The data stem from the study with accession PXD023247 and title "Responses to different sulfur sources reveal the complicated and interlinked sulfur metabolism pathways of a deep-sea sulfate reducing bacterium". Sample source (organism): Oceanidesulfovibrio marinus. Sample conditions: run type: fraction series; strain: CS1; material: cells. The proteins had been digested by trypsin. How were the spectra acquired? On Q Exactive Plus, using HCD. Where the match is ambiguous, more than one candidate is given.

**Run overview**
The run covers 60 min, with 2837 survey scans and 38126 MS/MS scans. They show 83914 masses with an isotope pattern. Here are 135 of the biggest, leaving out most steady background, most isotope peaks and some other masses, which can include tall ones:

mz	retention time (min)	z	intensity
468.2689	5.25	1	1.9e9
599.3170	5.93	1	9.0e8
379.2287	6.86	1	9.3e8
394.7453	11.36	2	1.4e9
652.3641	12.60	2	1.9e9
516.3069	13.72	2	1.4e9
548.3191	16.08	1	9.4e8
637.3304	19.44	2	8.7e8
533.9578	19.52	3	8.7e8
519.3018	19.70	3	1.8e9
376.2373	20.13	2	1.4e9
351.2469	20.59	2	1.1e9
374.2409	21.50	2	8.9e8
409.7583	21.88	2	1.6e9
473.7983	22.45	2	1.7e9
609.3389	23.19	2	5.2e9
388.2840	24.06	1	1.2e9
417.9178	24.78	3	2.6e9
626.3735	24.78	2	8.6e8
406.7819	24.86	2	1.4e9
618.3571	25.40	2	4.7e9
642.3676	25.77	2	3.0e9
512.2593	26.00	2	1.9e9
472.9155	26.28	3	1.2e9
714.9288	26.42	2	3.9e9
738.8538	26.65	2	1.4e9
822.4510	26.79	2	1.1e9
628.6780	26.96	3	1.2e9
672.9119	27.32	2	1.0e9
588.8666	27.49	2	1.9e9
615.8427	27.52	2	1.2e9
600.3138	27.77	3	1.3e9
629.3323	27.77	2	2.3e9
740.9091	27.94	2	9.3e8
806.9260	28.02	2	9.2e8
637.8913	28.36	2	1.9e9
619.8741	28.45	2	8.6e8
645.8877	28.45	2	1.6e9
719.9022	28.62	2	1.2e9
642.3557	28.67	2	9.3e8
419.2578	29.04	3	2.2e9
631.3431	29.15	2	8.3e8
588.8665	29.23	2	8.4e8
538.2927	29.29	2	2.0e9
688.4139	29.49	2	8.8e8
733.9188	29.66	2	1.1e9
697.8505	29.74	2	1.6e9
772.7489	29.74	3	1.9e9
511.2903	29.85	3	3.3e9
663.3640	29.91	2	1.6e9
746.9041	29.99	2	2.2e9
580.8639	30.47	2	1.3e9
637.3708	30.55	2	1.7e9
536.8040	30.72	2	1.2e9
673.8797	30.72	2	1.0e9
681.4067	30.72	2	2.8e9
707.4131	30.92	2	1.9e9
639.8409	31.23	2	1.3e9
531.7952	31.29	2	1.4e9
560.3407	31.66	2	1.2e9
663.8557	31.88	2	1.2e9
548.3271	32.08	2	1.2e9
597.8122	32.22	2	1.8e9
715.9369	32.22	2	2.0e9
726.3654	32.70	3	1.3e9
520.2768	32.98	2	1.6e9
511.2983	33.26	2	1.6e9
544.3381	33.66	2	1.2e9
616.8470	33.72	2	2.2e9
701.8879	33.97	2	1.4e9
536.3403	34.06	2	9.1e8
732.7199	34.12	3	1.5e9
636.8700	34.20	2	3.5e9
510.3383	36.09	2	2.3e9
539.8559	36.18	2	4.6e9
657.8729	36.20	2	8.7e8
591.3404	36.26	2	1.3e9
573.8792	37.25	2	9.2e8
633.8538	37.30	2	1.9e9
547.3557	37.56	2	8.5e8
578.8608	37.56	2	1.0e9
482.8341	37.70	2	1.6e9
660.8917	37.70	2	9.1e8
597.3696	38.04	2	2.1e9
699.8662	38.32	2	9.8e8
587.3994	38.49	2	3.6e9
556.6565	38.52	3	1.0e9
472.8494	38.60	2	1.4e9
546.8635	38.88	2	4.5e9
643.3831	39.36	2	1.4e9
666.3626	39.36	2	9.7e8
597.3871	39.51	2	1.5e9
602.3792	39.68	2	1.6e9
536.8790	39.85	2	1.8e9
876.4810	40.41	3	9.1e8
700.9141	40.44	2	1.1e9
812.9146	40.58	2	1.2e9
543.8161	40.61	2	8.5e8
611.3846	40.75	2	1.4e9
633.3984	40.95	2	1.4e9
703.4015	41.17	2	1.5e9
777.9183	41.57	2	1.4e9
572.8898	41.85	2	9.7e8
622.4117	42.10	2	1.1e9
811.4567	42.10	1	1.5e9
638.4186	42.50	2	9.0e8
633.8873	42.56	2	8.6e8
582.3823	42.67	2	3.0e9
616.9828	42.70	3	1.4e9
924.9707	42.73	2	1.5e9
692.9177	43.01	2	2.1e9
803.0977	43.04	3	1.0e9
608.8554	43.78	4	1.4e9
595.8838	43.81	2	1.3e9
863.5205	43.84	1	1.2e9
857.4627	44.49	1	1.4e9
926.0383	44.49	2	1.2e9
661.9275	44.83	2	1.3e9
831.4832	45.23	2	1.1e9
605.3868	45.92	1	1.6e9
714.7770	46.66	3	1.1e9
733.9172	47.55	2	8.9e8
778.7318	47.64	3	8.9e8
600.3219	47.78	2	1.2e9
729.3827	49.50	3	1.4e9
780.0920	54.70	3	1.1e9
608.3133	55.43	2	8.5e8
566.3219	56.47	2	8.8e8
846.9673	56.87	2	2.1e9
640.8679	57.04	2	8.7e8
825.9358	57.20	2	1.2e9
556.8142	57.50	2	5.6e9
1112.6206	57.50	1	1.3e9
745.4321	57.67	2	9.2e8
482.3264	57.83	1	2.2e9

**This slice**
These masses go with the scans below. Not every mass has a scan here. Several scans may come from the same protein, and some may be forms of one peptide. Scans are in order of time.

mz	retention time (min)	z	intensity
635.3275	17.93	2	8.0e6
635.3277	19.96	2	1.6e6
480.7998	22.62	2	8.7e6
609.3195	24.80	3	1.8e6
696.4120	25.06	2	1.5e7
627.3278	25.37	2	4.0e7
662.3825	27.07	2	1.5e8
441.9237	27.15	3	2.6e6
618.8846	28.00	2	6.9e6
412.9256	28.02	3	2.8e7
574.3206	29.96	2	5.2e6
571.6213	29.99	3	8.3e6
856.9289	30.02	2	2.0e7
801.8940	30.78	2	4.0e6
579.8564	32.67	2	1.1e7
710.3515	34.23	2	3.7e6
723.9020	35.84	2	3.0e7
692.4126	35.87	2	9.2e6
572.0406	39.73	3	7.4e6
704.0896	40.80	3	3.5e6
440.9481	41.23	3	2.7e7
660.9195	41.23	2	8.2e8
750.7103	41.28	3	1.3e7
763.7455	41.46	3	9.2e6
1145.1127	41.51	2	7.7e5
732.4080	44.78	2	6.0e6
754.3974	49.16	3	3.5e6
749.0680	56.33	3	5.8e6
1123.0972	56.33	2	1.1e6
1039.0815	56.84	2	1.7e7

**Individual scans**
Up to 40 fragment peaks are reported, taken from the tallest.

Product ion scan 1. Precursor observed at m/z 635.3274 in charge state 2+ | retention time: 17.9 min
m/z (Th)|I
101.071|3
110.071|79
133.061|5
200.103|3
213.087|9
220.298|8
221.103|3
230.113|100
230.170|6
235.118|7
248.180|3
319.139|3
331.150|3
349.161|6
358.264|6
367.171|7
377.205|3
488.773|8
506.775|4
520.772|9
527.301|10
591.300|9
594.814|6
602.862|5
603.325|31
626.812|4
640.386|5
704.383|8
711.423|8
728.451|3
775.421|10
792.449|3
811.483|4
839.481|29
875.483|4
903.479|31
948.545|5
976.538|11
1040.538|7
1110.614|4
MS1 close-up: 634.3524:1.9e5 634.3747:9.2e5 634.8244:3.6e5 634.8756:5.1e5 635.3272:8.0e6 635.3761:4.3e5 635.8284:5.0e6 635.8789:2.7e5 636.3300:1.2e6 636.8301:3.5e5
Fragment assignments: 101.071 Q immonium, 110.071 H immonium, 133.061 y1, 200.103 internal-AQ, 213.087 y2-NH3, 230.113 y2, 230.170 intact tag, 235.118 internal-HP, 349.161 y3-H2O, 367.171 y3, 377.205 b1, 520.772 b7++, 527.301 b3-CH4SO, 591.300 b3, 603.325 parent-CH4SO++, 626.812 parent-NH3++, 640.386 b4-CH4SO, 704.383 b4, 711.423 b5-CH4SO, 775.421 b5, 839.481 b6-CH4SO, 875.483 a6, 903.479 b6, 976.538 b7-CH4SO, 1040.538 b7
Best match: (+229.16)-M(+15.99)VDIAQHPN - 0.99

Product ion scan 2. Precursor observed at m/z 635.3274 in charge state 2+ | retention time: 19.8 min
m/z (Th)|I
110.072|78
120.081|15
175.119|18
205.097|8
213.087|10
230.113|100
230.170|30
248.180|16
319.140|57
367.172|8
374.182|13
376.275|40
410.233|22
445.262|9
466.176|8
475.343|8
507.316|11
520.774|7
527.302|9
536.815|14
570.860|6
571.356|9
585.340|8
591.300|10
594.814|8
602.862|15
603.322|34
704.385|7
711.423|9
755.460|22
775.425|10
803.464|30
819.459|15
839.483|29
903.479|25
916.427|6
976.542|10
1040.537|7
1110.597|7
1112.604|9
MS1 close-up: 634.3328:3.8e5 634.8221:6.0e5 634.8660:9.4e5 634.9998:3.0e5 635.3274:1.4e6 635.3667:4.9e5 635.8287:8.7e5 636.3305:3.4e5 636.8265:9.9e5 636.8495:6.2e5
Same precursor as scan 1, but 2 min later. Shared peaks include that scan's b3, b4, b5, b6, b7, b7++, y2 and y3.
Fragment assignments: 110.072 H immonium, 213.087 y2-NH3, 230.113 y2, 230.170 intact tag, 367.172 y3, 520.774 b7++, 527.302 b3-CH4SO, 591.300 b3, 704.385 b4, 711.423 b5-CH4SO, 775.425 b5, 839.483 b6-CH4SO, 903.479 b6, 976.542 b7-CH4SO, 1040.537 b7
Best match: (+229.16)-M(+15.99)VDIAQHPN - 0.99

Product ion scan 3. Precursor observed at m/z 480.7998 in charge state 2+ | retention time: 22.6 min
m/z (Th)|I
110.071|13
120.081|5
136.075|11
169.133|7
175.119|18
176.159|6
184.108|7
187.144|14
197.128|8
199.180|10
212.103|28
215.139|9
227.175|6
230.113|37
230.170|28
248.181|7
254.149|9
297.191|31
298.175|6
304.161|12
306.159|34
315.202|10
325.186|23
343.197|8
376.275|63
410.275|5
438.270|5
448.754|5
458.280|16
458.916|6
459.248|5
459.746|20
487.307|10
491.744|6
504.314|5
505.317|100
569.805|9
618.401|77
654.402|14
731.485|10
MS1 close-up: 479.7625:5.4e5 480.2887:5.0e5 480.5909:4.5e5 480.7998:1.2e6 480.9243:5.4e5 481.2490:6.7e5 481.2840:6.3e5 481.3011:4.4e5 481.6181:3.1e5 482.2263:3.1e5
Fragment assignments: 187.144 internal-TL-CO, 197.128 internal-TL-H2O, 199.180 internal-LL-CO, 212.103 b3-H2O, 215.139 internal-TL, 227.175 internal-LL, 230.113 b3, 230.170 intact tag, 315.202 a4, 325.186 b4-H2O, 343.197 b4, 376.275 y1, 438.270 b5-H2O, 487.307 y2-H2O, 505.317 y2, 618.401 y3, 731.485 y4
Best match: AGTLLEK(+229.16) - 0.95

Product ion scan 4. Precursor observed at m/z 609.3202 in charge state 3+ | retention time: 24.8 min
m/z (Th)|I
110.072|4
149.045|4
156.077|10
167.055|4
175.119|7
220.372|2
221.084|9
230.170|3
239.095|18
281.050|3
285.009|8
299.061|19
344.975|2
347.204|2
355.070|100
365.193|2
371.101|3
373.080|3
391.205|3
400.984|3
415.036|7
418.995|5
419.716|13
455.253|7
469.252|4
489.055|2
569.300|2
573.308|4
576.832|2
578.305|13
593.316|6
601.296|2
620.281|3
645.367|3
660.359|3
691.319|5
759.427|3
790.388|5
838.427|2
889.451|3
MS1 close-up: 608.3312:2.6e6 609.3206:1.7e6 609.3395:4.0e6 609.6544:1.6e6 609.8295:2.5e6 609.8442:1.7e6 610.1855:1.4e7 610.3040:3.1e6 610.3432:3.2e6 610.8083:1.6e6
Fragment assignments: 110.072 H immonium, 175.119 y1, 230.170 intact tag, 391.205 b5++, 419.716 b6++, 469.252 b7++, 620.281 y5, 691.319 y6, 790.388 y7, 838.427 b6, 889.451 y8
Best match: (+229.16)-EHGLDGVVVASC(+57.02)TPR - 0.99

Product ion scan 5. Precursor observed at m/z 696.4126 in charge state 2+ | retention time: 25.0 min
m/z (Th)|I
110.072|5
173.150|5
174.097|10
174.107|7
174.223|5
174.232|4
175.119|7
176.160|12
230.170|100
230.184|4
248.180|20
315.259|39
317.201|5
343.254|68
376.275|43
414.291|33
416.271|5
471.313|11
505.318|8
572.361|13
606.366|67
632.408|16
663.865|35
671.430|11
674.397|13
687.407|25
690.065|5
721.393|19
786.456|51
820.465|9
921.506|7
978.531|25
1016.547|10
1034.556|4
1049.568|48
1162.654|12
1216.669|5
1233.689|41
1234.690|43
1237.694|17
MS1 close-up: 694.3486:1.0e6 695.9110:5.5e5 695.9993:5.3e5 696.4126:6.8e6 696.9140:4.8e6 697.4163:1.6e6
Fragment assignments: 230.170 intact tag, 315.259 a1, 343.254 b1, 376.275 y1, 414.291 b2, 471.313 b3, 505.318 y2, 572.361 b4, 606.366 y3, 671.430 b5, 687.407 parent-H2O++, 721.393 y4, 786.456 b6, 820.465 y5, 921.506 y6, 978.531 y7, 1016.547 b8, 1049.568 y8
Best match: (+229.16)-IAGTVDTEK(+229.16) - 0.99

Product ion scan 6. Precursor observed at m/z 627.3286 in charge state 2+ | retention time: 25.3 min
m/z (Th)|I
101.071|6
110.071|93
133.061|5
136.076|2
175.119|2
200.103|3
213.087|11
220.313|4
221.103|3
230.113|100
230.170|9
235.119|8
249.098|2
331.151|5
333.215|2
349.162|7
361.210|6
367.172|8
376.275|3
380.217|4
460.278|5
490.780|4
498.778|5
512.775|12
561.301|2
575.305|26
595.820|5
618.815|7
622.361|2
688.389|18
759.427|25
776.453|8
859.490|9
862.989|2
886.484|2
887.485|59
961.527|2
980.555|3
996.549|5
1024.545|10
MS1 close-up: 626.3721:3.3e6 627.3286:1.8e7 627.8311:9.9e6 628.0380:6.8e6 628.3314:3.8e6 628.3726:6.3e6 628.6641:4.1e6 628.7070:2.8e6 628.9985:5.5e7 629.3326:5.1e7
Against scan 1, the neutral mass is about 16.00 Da lighter. Shared peaks include that scan's y1, y2 and y3. Shifted by that mass: that scan's b1 to 361.210, b3 to 575.305, b4 to 688.389, b5 to 759.427, b6 to 887.485.
Fragment assignments: 101.071 Q immonium, 110.071 H immonium, 133.061 y1, 200.103 internal-AQ, 213.087 y2-NH3, 230.113 y2, 230.170 intact tag, 235.119 internal-HP, 333.215 a1, 349.162 y3-H2O, 361.210 b1, 367.172 y3, 460.278 b2, 512.775 b7++, 561.301 b8++, 575.305 b3, 618.815 parent-NH3++, 688.389 b4, 759.427 b5, 859.490 a6, 887.485 b6, 996.549 a7, 1024.545 b7
Best match: (+229.16)-MVDIAQHPN - 0.99

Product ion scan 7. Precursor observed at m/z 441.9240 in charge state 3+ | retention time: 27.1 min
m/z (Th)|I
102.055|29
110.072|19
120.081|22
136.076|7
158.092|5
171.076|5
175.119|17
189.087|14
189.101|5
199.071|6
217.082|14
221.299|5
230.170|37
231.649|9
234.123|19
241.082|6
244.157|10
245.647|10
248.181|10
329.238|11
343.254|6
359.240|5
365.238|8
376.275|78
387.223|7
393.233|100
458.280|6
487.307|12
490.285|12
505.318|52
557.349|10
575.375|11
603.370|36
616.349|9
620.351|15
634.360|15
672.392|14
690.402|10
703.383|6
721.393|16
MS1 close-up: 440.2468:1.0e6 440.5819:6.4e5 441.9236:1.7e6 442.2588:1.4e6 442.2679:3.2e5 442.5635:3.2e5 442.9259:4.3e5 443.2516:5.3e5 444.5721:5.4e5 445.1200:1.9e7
Fragment assignments: 102.055 E immonium, 136.076 Y immonium, 189.087 internal-SE-CO, 199.071 internal-SE-H2O, 217.082 internal-SE, 230.170 intact tag, 244.157 y2-H2O++, 365.238 a1, 376.275 y1, 393.233 b1, 487.307 y2-H2O, 490.285 b2, 505.318 y2, 575.375 a3, 603.370 b3, 616.349 y3-H2O, 634.360 y3, 672.392 b4-H2O, 690.402 b4, 703.383 y4-H2O, 721.393 y4
Best match: (+229.16)-YPLSEEK(+229.16) - 0.99

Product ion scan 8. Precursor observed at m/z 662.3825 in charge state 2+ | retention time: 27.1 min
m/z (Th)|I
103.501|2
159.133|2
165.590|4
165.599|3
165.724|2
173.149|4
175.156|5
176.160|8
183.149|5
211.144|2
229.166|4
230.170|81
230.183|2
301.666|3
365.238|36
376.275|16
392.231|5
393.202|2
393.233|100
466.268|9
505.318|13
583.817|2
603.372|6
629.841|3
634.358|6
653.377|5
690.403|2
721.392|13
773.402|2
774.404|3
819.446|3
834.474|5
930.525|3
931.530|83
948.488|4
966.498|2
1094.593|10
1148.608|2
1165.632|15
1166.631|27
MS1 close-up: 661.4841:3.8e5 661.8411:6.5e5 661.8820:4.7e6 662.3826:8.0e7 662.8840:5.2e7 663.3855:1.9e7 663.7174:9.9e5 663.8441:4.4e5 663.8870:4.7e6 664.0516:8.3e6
Same neutral mass as scan 7, at another charge and at about the same time. Shared peaks include scan 7's b1, b3, b4, y1, y2, y3 and y4.
Fragment assignments: 183.149 internal-PL-CO, 211.144 internal-PL, 230.170 intact tag, 365.238 a1, 376.275 y1, 393.233 b1, 466.268 y6++, 505.318 y2, 603.372 b3, 634.358 y3, 653.377 parent-H2O++, 690.403 b4, 721.392 y4, 819.446 b5, 834.474 y5, 931.530 y6, 948.488 b6
Best match: (+229.16)-YPLSEEK(+229.16) - 0.99

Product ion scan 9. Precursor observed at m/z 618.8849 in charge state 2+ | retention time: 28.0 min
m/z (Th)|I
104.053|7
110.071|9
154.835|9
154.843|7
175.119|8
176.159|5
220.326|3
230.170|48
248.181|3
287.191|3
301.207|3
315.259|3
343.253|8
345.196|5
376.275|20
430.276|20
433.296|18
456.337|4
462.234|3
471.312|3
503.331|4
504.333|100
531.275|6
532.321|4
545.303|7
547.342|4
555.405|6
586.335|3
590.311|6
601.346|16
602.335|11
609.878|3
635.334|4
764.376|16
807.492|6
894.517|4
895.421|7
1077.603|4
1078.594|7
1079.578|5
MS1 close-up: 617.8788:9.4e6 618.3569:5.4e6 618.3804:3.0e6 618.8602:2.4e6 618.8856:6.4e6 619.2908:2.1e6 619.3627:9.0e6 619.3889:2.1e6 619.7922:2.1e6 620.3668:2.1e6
Fragment assignments: 110.071 H immonium, 175.119 y1, 230.170 intact tag, 315.259 a1, 343.253 b1, 456.337 b2, 545.303 y4, 609.878 parent-H2O++, 894.517 y7
Best match: (+229.16)-LLHVLQER - 0.90

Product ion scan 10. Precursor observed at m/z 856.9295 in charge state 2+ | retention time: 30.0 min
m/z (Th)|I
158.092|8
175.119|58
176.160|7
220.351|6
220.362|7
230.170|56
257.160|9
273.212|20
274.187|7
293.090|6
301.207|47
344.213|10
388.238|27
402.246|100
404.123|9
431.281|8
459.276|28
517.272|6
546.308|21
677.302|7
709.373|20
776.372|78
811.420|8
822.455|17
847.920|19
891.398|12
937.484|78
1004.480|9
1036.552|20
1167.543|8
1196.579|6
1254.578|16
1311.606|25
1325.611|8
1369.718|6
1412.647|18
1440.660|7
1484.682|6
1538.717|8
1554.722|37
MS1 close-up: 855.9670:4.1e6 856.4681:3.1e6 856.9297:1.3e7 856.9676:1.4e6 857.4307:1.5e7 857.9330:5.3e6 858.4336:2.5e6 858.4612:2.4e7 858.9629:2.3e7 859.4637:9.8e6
Fragment assignments: 158.092 y1-NH3, 175.119 y1, 230.170 intact tag, 257.160 y2-NH3, 273.212 a1, 274.187 y2, 301.207 b1, 388.238 b2, 402.246 y3, 404.123 internal-C(+57.02)DQ, 431.281 a3, 459.276 b3, 517.272 y4, 546.308 b4, 677.302 y5, 709.373 b5, 776.372 y6, 822.455 b6, 847.920 parent-H2O++, 891.398 y7, 937.484 b7, 1004.480 y8, 1036.552 b8, 1167.543 y9, 1196.579 b9, 1254.578 y10, 1311.606 b10, 1325.611 y11, 1412.647 y12
Best match: (+229.16)-ASASYLDVC(+57.02)DQVR - 0.99

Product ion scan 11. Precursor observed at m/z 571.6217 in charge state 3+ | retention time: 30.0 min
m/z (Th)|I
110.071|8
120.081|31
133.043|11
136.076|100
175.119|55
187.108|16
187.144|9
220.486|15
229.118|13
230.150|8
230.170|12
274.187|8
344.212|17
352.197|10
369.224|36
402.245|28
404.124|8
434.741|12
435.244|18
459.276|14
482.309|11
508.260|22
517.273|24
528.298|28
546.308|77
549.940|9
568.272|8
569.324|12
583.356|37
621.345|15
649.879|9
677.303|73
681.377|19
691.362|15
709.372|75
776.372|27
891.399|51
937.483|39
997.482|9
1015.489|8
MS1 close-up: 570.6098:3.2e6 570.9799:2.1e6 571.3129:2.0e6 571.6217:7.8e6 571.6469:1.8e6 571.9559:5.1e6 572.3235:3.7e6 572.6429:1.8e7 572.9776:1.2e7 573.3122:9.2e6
The same neutral mass as scan 10, at another charge and at about the same time. Recurring here: that scan's b7, y1, y2, y3, y4, y5, y6 and y7.
Fragment assignments: 133.043 C(cam) immonium, 136.076 Y immonium, 175.119 y1, 229.118 internal-LD, 230.170 intact tag, 274.187 y2, 402.245 y3, 404.124 internal-C(+57.02)DQ, 459.276 b3, 517.273 y4, 528.298 b4-H2O, 546.308 b4, 677.303 y5, 681.377 a5, 691.362 b5-H2O, 709.372 b5, 776.372 y6, 891.399 y7, 937.483 b7
Best match: (+229.16)-ASASYLDVC(+57.02)DQVR - 0.99
Probable co-eluting peptide: (+229.16)-NPQTDETITLPPR/3 at m/z 570.98, with 369.224 y3, 482.309 y4, 569.324 b3, 583.356 y5, 1015.489 b7

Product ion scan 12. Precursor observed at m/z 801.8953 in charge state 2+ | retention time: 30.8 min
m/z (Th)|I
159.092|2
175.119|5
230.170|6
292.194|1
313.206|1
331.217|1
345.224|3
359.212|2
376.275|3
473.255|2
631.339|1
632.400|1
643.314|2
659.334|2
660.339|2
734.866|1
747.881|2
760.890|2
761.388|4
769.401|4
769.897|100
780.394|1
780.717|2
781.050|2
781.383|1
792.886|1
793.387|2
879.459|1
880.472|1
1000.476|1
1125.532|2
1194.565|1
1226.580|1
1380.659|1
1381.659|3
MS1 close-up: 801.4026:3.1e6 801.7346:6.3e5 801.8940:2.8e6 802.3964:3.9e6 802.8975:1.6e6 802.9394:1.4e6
Fragment assignments: 159.092 W immonium, 175.119 y1, 230.170 intact tag, 345.224 y3, 643.314 y5-NH3, 660.339 y5, 769.897 parent-CH4SO++, 792.886 parent-H2O++, 793.387 parent-H2O++ iso1, 1125.532 y9, 1194.565 b8-CH4SO, 1226.580 y10
Best match: (+229.16)-M(+15.99)TNYTSWEIGR - 0.90

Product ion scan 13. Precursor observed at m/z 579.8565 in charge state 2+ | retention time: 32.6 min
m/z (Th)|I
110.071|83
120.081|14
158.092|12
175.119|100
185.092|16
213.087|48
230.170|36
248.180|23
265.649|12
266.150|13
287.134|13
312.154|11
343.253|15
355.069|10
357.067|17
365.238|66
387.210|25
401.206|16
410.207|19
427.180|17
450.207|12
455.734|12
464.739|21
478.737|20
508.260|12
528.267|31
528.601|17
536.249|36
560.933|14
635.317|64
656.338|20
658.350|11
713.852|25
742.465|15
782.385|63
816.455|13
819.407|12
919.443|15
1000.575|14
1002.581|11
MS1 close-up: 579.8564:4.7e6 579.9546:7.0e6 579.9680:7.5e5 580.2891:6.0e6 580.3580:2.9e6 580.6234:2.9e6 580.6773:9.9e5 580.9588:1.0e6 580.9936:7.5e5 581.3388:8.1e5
Fragment assignments: 158.092 y1-NH3, 175.119 y1, 230.170 intact tag, 287.134 y2-NH3, 343.253 b1, 742.465 b5, 816.455 y7
Best match: (+229.16)-ISQLALER - 0.50

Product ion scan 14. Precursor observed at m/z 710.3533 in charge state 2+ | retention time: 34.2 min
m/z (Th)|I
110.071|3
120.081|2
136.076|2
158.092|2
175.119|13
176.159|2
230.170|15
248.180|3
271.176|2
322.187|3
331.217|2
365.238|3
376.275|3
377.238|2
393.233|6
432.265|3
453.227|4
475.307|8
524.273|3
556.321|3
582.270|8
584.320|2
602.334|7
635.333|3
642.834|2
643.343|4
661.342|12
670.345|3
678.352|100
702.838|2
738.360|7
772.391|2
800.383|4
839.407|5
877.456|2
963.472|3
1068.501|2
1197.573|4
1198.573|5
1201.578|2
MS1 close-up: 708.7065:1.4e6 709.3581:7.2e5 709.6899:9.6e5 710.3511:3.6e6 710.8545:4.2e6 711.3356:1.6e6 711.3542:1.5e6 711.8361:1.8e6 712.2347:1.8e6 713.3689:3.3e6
Fragment assignments: 120.081 F immonium, 136.076 Y immonium, 158.092 y1-NH3, 175.119 y1, 230.170 intact tag, 271.176 y2-NH3, 365.238 a1, 393.233 b1, 524.273 b2, 556.321 y5-CH4SO, 643.343 a3, 678.352 parent-CH4SO++, 772.391 a4, 800.383 b4, 963.472 y8-CH4SO, 1068.501 b7-CH4SO
Best match: (+229.16)-YMFEM(+15.99)ANIR - 0.99

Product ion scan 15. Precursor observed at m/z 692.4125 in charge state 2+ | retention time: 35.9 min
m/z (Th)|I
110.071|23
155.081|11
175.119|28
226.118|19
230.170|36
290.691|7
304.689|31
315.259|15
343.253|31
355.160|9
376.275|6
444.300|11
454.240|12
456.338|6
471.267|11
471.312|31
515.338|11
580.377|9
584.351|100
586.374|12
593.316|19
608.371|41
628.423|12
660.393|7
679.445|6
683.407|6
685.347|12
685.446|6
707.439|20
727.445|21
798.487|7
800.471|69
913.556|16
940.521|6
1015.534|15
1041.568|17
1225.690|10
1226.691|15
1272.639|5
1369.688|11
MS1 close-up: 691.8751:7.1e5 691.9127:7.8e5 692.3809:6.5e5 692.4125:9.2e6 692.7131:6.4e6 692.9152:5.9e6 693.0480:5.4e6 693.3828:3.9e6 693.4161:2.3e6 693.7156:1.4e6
Fragment assignments: 175.119 y1, 226.118 internal-PQ, 230.170 intact tag, 315.259 a1, 343.253 b1, 444.300 b2, 454.240 y4-NH3, 471.267 y4, 515.338 b3, 584.351 y5, 586.374 b4, 683.407 parent-H2O++, 685.446 b5, 800.471 b6, 913.556 b7, 940.521 y9, 1041.568 y10
Best match: (+229.16)-LTAAVDLPQAR - 0.99

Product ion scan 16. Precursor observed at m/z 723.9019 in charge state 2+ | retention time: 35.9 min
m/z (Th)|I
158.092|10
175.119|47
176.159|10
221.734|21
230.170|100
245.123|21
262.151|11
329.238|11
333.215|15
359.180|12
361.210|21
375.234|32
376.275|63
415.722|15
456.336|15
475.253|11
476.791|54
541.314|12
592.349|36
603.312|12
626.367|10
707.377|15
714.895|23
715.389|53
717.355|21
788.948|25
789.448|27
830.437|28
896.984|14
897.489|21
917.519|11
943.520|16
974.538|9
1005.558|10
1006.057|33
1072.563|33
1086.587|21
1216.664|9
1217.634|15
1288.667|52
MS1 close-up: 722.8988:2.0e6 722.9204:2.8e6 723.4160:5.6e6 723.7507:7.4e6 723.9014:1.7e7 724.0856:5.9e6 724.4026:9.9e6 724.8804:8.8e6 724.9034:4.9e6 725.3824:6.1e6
Fragment assignments: 158.092 y1-NH3, 175.119 y1, 230.170 intact tag, 245.123 y2-NH3, 262.151 y2, 333.215 a1, 361.210 b1, 375.234 y3, 475.253 b2, 603.312 b3, 714.895 parent-H2O++, 715.389 parent-NH3++, 717.355 b4, 830.437 b5, 943.520 b6, 1072.563 b7, 1086.587 y9
Best match: (+229.16)-MNQNLLEISR - 0.99

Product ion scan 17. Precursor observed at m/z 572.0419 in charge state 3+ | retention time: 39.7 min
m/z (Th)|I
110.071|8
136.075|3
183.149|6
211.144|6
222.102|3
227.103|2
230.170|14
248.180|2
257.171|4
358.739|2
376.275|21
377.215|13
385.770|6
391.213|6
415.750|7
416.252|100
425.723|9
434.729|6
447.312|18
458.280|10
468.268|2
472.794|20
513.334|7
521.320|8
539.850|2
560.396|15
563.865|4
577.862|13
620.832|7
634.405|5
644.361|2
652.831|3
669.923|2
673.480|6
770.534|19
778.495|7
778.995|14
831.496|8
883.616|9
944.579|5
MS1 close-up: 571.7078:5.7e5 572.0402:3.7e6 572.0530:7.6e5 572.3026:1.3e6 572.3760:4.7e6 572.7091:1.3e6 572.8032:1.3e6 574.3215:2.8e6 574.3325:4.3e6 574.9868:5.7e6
Fragment assignments: 183.149 internal-IP-CO, 211.144 internal-IP, 230.170 intact tag, 358.739 b2++, 376.275 y1, 385.770 y5++, 416.252 b3++, 447.312 y2, 472.794 b4++, 521.320 b5++, 560.396 y3, 577.862 b6++, 634.405 b7++, 669.923 b8++, 673.480 y4, 770.534 y5, 831.496 b3, 883.616 y6, 944.579 b4
Best match: (+229.16)-K(+229.16)EDIPLLAK(+229.16) - 0.99

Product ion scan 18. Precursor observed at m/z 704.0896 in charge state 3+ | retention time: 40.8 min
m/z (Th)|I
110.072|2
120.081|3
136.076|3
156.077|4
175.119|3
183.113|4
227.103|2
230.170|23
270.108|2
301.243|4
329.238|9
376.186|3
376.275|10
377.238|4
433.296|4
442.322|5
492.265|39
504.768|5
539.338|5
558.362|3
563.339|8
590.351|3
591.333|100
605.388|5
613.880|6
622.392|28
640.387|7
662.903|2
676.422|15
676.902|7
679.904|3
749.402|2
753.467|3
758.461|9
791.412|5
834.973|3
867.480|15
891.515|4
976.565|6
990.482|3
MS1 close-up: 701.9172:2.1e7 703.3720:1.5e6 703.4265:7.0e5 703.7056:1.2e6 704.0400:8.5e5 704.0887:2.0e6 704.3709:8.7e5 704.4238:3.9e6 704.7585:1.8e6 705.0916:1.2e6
Fragment assignments: 120.081 F immonium, 136.076 Y immonium, 230.170 intact tag, 301.243 a1, 329.238 b1, 376.275 y1, 433.296 y2, 442.322 b2, 558.362 y6++, 605.388 b3, 613.880 y7-NH3++, 622.392 y7++, 676.902 b7++, 679.904 y8++, 758.461 y5, 834.973 y10++, 867.480 b5, 891.515 y11++
Best match: (+229.16)-VLYFDQK(+229.16)PEVGK(+229.16) - 0.99

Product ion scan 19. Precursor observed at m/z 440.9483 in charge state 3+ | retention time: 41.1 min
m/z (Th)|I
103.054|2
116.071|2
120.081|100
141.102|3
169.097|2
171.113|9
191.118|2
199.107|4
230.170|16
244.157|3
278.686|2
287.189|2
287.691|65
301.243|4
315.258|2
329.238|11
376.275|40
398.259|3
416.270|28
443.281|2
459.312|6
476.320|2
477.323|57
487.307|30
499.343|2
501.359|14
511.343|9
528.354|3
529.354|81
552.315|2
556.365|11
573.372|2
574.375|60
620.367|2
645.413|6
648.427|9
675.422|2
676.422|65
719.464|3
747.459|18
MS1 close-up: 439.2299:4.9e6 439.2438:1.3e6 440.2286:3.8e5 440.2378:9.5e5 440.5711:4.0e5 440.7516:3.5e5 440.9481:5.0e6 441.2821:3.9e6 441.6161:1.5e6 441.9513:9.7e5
Fragment assignments: 120.081 F immonium, 141.102 internal-AP-CO, 169.097 internal-AP, 171.113 internal-PT-CO, 199.107 internal-PT, 230.170 intact tag, 278.686 y3-H2O++, 287.691 y3++, 301.243 a1, 329.238 b1, 376.275 y1, 398.259 b2-H2O, 416.270 b2, 459.312 y2-H2O, 477.323 y2, 501.359 a3, 511.343 b3-H2O, 529.354 b3, 556.365 y3-H2O, 574.375 y3, 645.413 y4, 648.427 a4, 676.422 b4, 719.464 a5, 747.459 b5
Best match: (+229.16)-VSIFAPTK(+229.16) - 0.99

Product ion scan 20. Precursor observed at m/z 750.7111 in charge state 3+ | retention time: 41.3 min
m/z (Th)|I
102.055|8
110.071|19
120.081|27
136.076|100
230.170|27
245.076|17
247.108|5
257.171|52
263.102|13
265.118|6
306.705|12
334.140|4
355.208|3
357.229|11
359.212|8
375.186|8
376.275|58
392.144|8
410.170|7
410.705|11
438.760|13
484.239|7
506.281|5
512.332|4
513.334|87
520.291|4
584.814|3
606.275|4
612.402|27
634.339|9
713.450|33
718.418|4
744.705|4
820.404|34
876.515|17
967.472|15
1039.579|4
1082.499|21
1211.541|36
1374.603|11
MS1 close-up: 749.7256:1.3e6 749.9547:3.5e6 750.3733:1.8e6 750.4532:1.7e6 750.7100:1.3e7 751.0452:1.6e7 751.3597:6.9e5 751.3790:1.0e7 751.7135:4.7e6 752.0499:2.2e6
Fragment assignments: 102.055 E immonium, 110.071 H immonium, 120.081 F immonium, 136.076 Y immonium, 230.170 intact tag, 245.076 internal-DE, 247.108 internal-YT-H2O, 257.171 y2++, 263.102 internal-FD, 265.118 internal-YT, 306.705 y3++, 334.140 internal-DAF, 357.229 y4++, 359.212 b1, 376.275 y1, 392.144 internal-FDE, 438.760 y5++, 506.281 b2, 513.334 y2, 520.291 y6++, 584.814 y7++, 612.402 y3, 634.339 b3, 713.450 y4, 744.705 parent-H2O+++, 820.404 b5, 876.515 y5, 967.472 b6, 1039.579 y6, 1082.499 b7, 1211.541 b8, 1374.603 b9
Best match: (+229.16)-EFQDAFDEYYTVHK(+229.16) - 0.99

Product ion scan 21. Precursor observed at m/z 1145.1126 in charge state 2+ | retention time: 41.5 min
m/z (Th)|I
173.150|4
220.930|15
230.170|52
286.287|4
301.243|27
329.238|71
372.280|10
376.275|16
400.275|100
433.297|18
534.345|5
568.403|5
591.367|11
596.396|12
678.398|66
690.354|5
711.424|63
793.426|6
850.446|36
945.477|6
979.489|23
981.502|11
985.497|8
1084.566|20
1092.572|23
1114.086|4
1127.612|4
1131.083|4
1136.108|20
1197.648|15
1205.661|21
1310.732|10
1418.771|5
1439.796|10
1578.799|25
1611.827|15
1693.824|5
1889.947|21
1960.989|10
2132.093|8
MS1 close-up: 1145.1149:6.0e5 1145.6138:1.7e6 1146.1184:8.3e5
Fragment assignments: 230.170 intact tag, 301.243 a1, 329.238 b1, 372.280 a2, 376.275 y1, 400.275 b2, 433.297 y2, 534.345 y3, 568.403 a4, 591.367 y4, 596.396 b4, 678.398 y5, 711.424 b5, 793.426 y6, 850.446 y7, 945.477 y16++, 979.489 y8, 985.497 b7, 1084.566 b8, 1092.572 y9, 1136.108 parent-H2O++, 1197.648 b9, 1205.661 y10, 1310.732 b10, 1418.771 y12, 1578.799 y13, 1611.827 b13, 1693.824 y14, 1889.947 y16, 1960.989 y17
Best match: (+229.16)-VAPVDC(+57.02)NVLLEGDSGTGK(+229.16) - 0.99

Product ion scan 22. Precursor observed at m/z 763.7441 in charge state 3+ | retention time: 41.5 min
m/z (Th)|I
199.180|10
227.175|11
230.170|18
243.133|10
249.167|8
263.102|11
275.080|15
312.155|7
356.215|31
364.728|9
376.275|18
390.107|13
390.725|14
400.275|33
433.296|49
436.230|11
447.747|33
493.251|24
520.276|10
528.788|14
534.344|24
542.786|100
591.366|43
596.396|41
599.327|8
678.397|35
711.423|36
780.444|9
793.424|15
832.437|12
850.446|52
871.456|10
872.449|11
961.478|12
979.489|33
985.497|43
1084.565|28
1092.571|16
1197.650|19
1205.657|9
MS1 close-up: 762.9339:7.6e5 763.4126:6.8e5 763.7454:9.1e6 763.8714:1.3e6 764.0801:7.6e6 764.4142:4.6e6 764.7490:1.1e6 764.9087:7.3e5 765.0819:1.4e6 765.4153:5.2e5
The same neutral mass as scan 21, in a different charge state and at about the same time. Shared peaks include that scan's y3, y4, y5, y6, y7, y8, y9 and y10.
Fragment assignments: 199.180 internal-LL-CO, 227.175 internal-LL, 230.170 intact tag, 243.133 internal-LE, 275.080 internal-C(+57.02)N, 312.155 internal-PVD, 356.215 internal-LLE, 376.275 y1, 390.107 internal-DC(+57.02)N, 400.275 b2, 433.296 y2, 534.344 y3, 591.366 y4, 596.396 b4, 678.397 y5, 711.423 b5, 793.424 y6, 832.437 y7-H2O, 850.446 y7, 871.456 b6, 961.478 y8-H2O, 979.489 y8, 985.497 b7, 1084.565 b8, 1092.571 y9, 1197.650 b9, 1205.657 y10
Best match: (+229.16)-VAPVDC(+57.02)NVLLEGDSGTGK(+229.16) - 0.99

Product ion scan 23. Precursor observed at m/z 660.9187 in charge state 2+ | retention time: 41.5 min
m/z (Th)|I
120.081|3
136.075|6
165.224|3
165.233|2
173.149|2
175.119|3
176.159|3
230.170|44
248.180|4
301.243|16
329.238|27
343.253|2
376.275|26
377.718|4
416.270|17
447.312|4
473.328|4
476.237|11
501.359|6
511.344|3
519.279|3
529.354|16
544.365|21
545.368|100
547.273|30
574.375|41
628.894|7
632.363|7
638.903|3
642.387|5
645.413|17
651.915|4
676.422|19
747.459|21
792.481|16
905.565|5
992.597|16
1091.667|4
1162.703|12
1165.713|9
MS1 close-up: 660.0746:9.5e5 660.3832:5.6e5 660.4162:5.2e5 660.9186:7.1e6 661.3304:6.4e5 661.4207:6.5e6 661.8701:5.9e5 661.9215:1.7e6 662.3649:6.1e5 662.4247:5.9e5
The same neutral mass as scan 19, in a different charge state and at about the same time. Shared peaks include scan 19's b1, b2, b3, b4, b5, y1, y3 and y4.
Fragment assignments: 120.081 F immonium, 230.170 intact tag, 301.243 a1, 329.238 b1, 376.275 y1, 416.270 b2, 501.359 a3, 511.344 b3-H2O, 529.354 b3, 574.375 y3, 645.413 y4, 651.915 parent-H2O++, 676.422 b4, 747.459 b5, 792.481 y5, 905.565 y6, 992.597 y7
Best match: (+229.16)-VSIFAPTK(+229.16) - 0.99

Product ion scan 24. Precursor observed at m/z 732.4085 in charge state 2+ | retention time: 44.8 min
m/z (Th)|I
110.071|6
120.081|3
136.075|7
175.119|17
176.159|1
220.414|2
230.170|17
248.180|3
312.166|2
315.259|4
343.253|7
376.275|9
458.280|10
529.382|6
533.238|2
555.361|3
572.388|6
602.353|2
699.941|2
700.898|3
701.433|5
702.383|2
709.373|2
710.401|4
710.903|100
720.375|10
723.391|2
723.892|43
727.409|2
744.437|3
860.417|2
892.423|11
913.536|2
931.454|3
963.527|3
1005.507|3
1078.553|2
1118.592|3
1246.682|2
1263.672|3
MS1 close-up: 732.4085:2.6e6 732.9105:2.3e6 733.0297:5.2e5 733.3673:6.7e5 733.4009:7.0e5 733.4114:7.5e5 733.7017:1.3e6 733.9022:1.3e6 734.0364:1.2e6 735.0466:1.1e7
Fragment assignments: 230.170 intact tag, 315.259 a1, 343.253 b1, 376.275 y1, 458.280 b2, 723.391 parent-H2O++, 723.892 parent-NH3++
Best match: (+229.16)-LDGSASEAGAK(+229.16) - 0.90

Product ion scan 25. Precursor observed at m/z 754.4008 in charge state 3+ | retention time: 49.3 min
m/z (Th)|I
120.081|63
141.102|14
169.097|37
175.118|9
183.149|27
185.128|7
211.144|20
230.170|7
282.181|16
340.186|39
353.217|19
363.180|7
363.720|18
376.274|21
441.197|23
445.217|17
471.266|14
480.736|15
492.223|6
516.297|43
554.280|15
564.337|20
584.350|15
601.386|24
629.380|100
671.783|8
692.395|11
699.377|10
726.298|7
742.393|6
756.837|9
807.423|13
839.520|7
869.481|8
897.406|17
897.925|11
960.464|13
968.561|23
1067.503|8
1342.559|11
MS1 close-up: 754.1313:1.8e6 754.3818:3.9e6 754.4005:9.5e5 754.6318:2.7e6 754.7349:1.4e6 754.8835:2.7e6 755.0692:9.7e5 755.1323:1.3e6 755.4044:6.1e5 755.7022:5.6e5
Compared with scan 15, this peptide measures about 877.37 Da heavier. Shared peaks include that scan's y1, y4 and y5.
Fragment assignments: 120.081 F immonium, 175.118 y1, 230.170 intact tag, 471.266 y4, 584.350 y5, 699.377 y6, 742.393 b5, 869.481 y8, 960.464 b7
Best match: (+229.16)-PSVNDM(+15.99)AFLTAAVDLPQAR - 0.90

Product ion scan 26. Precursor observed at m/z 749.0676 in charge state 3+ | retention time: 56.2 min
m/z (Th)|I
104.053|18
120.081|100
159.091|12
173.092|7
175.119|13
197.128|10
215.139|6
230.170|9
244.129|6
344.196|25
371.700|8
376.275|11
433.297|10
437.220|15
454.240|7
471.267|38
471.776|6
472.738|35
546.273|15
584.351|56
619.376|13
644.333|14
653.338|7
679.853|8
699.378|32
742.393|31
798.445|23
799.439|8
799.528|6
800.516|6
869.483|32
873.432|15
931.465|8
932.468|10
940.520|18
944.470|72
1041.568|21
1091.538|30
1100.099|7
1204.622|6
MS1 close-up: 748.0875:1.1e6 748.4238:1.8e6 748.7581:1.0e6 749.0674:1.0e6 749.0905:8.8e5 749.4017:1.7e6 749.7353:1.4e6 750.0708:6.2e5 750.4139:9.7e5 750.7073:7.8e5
Against scan 25, the neutral mass is about 16.00 Da lighter. Shared peaks include scan 25's b5, y1, y4, y5, y6 and y8. Moved by the same mass: scan 25's b7 to 944.470.
Fragment assignments: 104.053 M immonium, 120.081 F immonium, 173.092 internal-TA, 175.119 y1, 197.128 internal-LT-H2O, 215.139 internal-LT, 230.170 intact tag, 244.129 internal-TAA, 454.240 y4-NH3, 471.267 y4, 584.351 y5, 699.378 y6, 742.393 b5, 798.445 y7, 869.483 y8, 873.432 b6, 940.520 y9, 944.470 b7, 1041.568 y10, 1091.538 b8, 1204.622 b9
Best match: (+229.16)-PSVNDMAFLTAAVDLPQAR - 0.99

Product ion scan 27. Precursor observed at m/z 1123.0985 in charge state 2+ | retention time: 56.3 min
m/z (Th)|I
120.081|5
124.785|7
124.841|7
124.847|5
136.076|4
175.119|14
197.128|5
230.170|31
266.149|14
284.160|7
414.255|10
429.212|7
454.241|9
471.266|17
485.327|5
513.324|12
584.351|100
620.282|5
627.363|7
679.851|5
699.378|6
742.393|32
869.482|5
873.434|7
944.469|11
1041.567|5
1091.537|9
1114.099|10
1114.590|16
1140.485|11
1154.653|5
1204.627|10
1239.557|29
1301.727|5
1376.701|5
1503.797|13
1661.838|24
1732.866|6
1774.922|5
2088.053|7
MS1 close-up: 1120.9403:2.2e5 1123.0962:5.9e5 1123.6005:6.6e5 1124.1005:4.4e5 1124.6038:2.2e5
The same neutral mass as scan 26, at another charge and at about the same time. The peaks in common include scan 26's b8, b9, y1, y4, y5, y6, y8 and y10.
Fragment assignments: 120.081 F immonium, 175.119 y1, 230.170 intact tag, 414.255 b2, 454.241 y4-NH3, 471.266 y4, 485.327 a3, 513.324 b3, 584.351 y5, 627.363 b4, 699.378 y6, 742.393 b5, 869.482 y8, 873.434 b6, 944.469 b7, 1041.567 y10, 1091.537 b8, 1114.099 parent-H2O++, 1114.590 parent-NH3++, 1154.653 y11, 1204.627 b9, 1301.727 y12, 1376.701 b11, 1503.797 y14, 1661.838 b14, 1732.866 y16, 1774.922 b15
Best match: (+229.16)-PSVNDMAFLTAAVDLPQAR - 0.99

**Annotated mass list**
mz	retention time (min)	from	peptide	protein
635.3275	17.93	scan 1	(+229.16)-M(+15.99)VDIAQHPN	Disulfide reductase (A0A6P1ZBR9)
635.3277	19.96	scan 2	(+229.16)-M(+15.99)VDIAQHPN	Disulfide reductase (A0A6P1ZBR9)
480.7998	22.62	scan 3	AGTLLEK(+229.16)	Methyl-accepting chemotaxis protein (A0ABX6NH34)
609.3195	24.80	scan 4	(+229.16)-EHGLDGVVVASC(+57.02)TPR	Disulfide reductase (A0A6P1ZBR9)
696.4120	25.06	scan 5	(+229.16)-IAGTVDTEK(+229.16)	Disulfide reductase (A0A6P1ZBR9)
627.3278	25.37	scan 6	(+229.16)-MVDIAQHPN	Disulfide reductase (A0A6P1ZBR9)
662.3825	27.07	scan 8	(+229.16)-YPLSEEK(+229.16)	Mucoidy inhibitor MuiA family protein (A0ABX6NLD2)
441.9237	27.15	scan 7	(+229.16)-YPLSEEK(+229.16)	Mucoidy inhibitor MuiA family protein (A0ABX6NLD2)
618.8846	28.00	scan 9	(+229.16)-LLHVLQER	Sigma-54-dependent Fis family transcriptional regulator (A0A6P1ZCE1)
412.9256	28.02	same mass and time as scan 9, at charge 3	(+229.16)-LLHVLQER	Sigma-54-dependent Fis family transcriptional regulator (A0A6P1ZCE1)
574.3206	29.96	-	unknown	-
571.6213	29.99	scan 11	(+229.16)-ASASYLDVC(+57.02)DQVR	Methyl-accepting chemotaxis protein (A0ABX6NH34)
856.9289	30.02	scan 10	(+229.16)-ASASYLDVC(+57.02)DQVR	Methyl-accepting chemotaxis protein (A0ABX6NH34)
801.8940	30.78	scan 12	(+229.16)-M(+15.99)TNYTSWEIGR	Mucoidy inhibitor MuiA family protein (A0ABX6NLD2)
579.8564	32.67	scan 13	(+229.16)-ISQLALER (uncertain)	pnp, if the peptide is right
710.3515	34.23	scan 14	(+229.16)-YMFEM(+15.99)ANIR	Disulfide reductase (A0A6P1ZBR9)
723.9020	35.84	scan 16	(+229.16)-MNQNLLEISR	Methyl-accepting chemotaxis protein (A0ABX6NH34)
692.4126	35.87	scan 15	(+229.16)-LTAAVDLPQAR	Mucoidy inhibitor MuiA family protein (A0ABX6NLD2)
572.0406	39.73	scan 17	(+229.16)-K(+229.16)EDIPLLAK(+229.16)	Sigma-54-dependent Fis family transcriptional regulator (A0A6P1ZCE1)
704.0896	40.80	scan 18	(+229.16)-VLYFDQK(+229.16)PEVGK(+229.16)	pnp
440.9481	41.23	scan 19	(+229.16)-VSIFAPTK(+229.16)	pnp
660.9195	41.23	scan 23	(+229.16)-VSIFAPTK(+229.16)	pnp
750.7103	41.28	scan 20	(+229.16)-EFQDAFDEYYTVHK(+229.16)	Methyl-accepting chemotaxis protein (A0ABX6NH34)
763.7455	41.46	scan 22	(+229.16)-VAPVDC(+57.02)NVLLEGDSGTGK(+229.16)	Sigma-54-dependent Fis family transcriptional regulator (A0A6P1ZCE1)
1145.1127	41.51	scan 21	(+229.16)-VAPVDC(+57.02)NVLLEGDSGTGK(+229.16)	Sigma-54-dependent Fis family transcriptional regulator (A0A6P1ZCE1)
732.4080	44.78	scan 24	(+229.16)-LDGSASEAGAK(+229.16)	Methyl-accepting chemotaxis protein (A0ABX6NH34)
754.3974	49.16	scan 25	(+229.16)-PSVNDM(+15.99)AFLTAAVDLPQAR	Mucoidy inhibitor MuiA family protein (A0ABX6NLD2)
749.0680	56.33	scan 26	(+229.16)-PSVNDMAFLTAAVDLPQAR	Mucoidy inhibitor MuiA family protein (A0ABX6NLD2)
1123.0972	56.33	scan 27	(+229.16)-PSVNDMAFLTAAVDLPQAR	Mucoidy inhibitor MuiA family protein (A0ABX6NLD2)
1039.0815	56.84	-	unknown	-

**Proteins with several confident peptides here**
- Scans 1, 2, 4, 5, 6 and 14: 4 peptides of Disulfide reductase (DQK91_21720, A0A6P1ZBR9). These scans cover residues 14-22, 57-71, 89-97 and 199-207 of its 659 residues.
- Scans 3, 10, 11, 16, 20 and 24: 5 peptides of Methyl-accepting chemotaxis protein (E8L03_11560, A0ABX6NH34). These scans cover residues 55-64, 113-126, 253-265, 669-675 and 748-758 of its 803 residues.
- Scans 7, 8, 12, 15, 25, 26 and 27: 4 peptides of Mucoidy inhibitor MuiA family protein (E8L03_19320, A0ABX6NLD2). These scans cover residues 158-164, 316-326 and 354-372 of its 517 residues.
- Scans 9, 17, 21 and 22: 3 peptides of Sigma-54-dependent Fis family transcriptional regulator (DQK91_17845, A0A6P1ZCE1). These scans cover residues 161-178, 256-263 and 319-327 of its 448 residues.
- Scans 18, 19 and 23: 2 peptides of Polyribonucleotide nucleotidyltransferase (pnp, A0ABX6NLN8). These scans cover residues 601-608 and 618-629 of its 757 residues. Scan 13 may belong here too.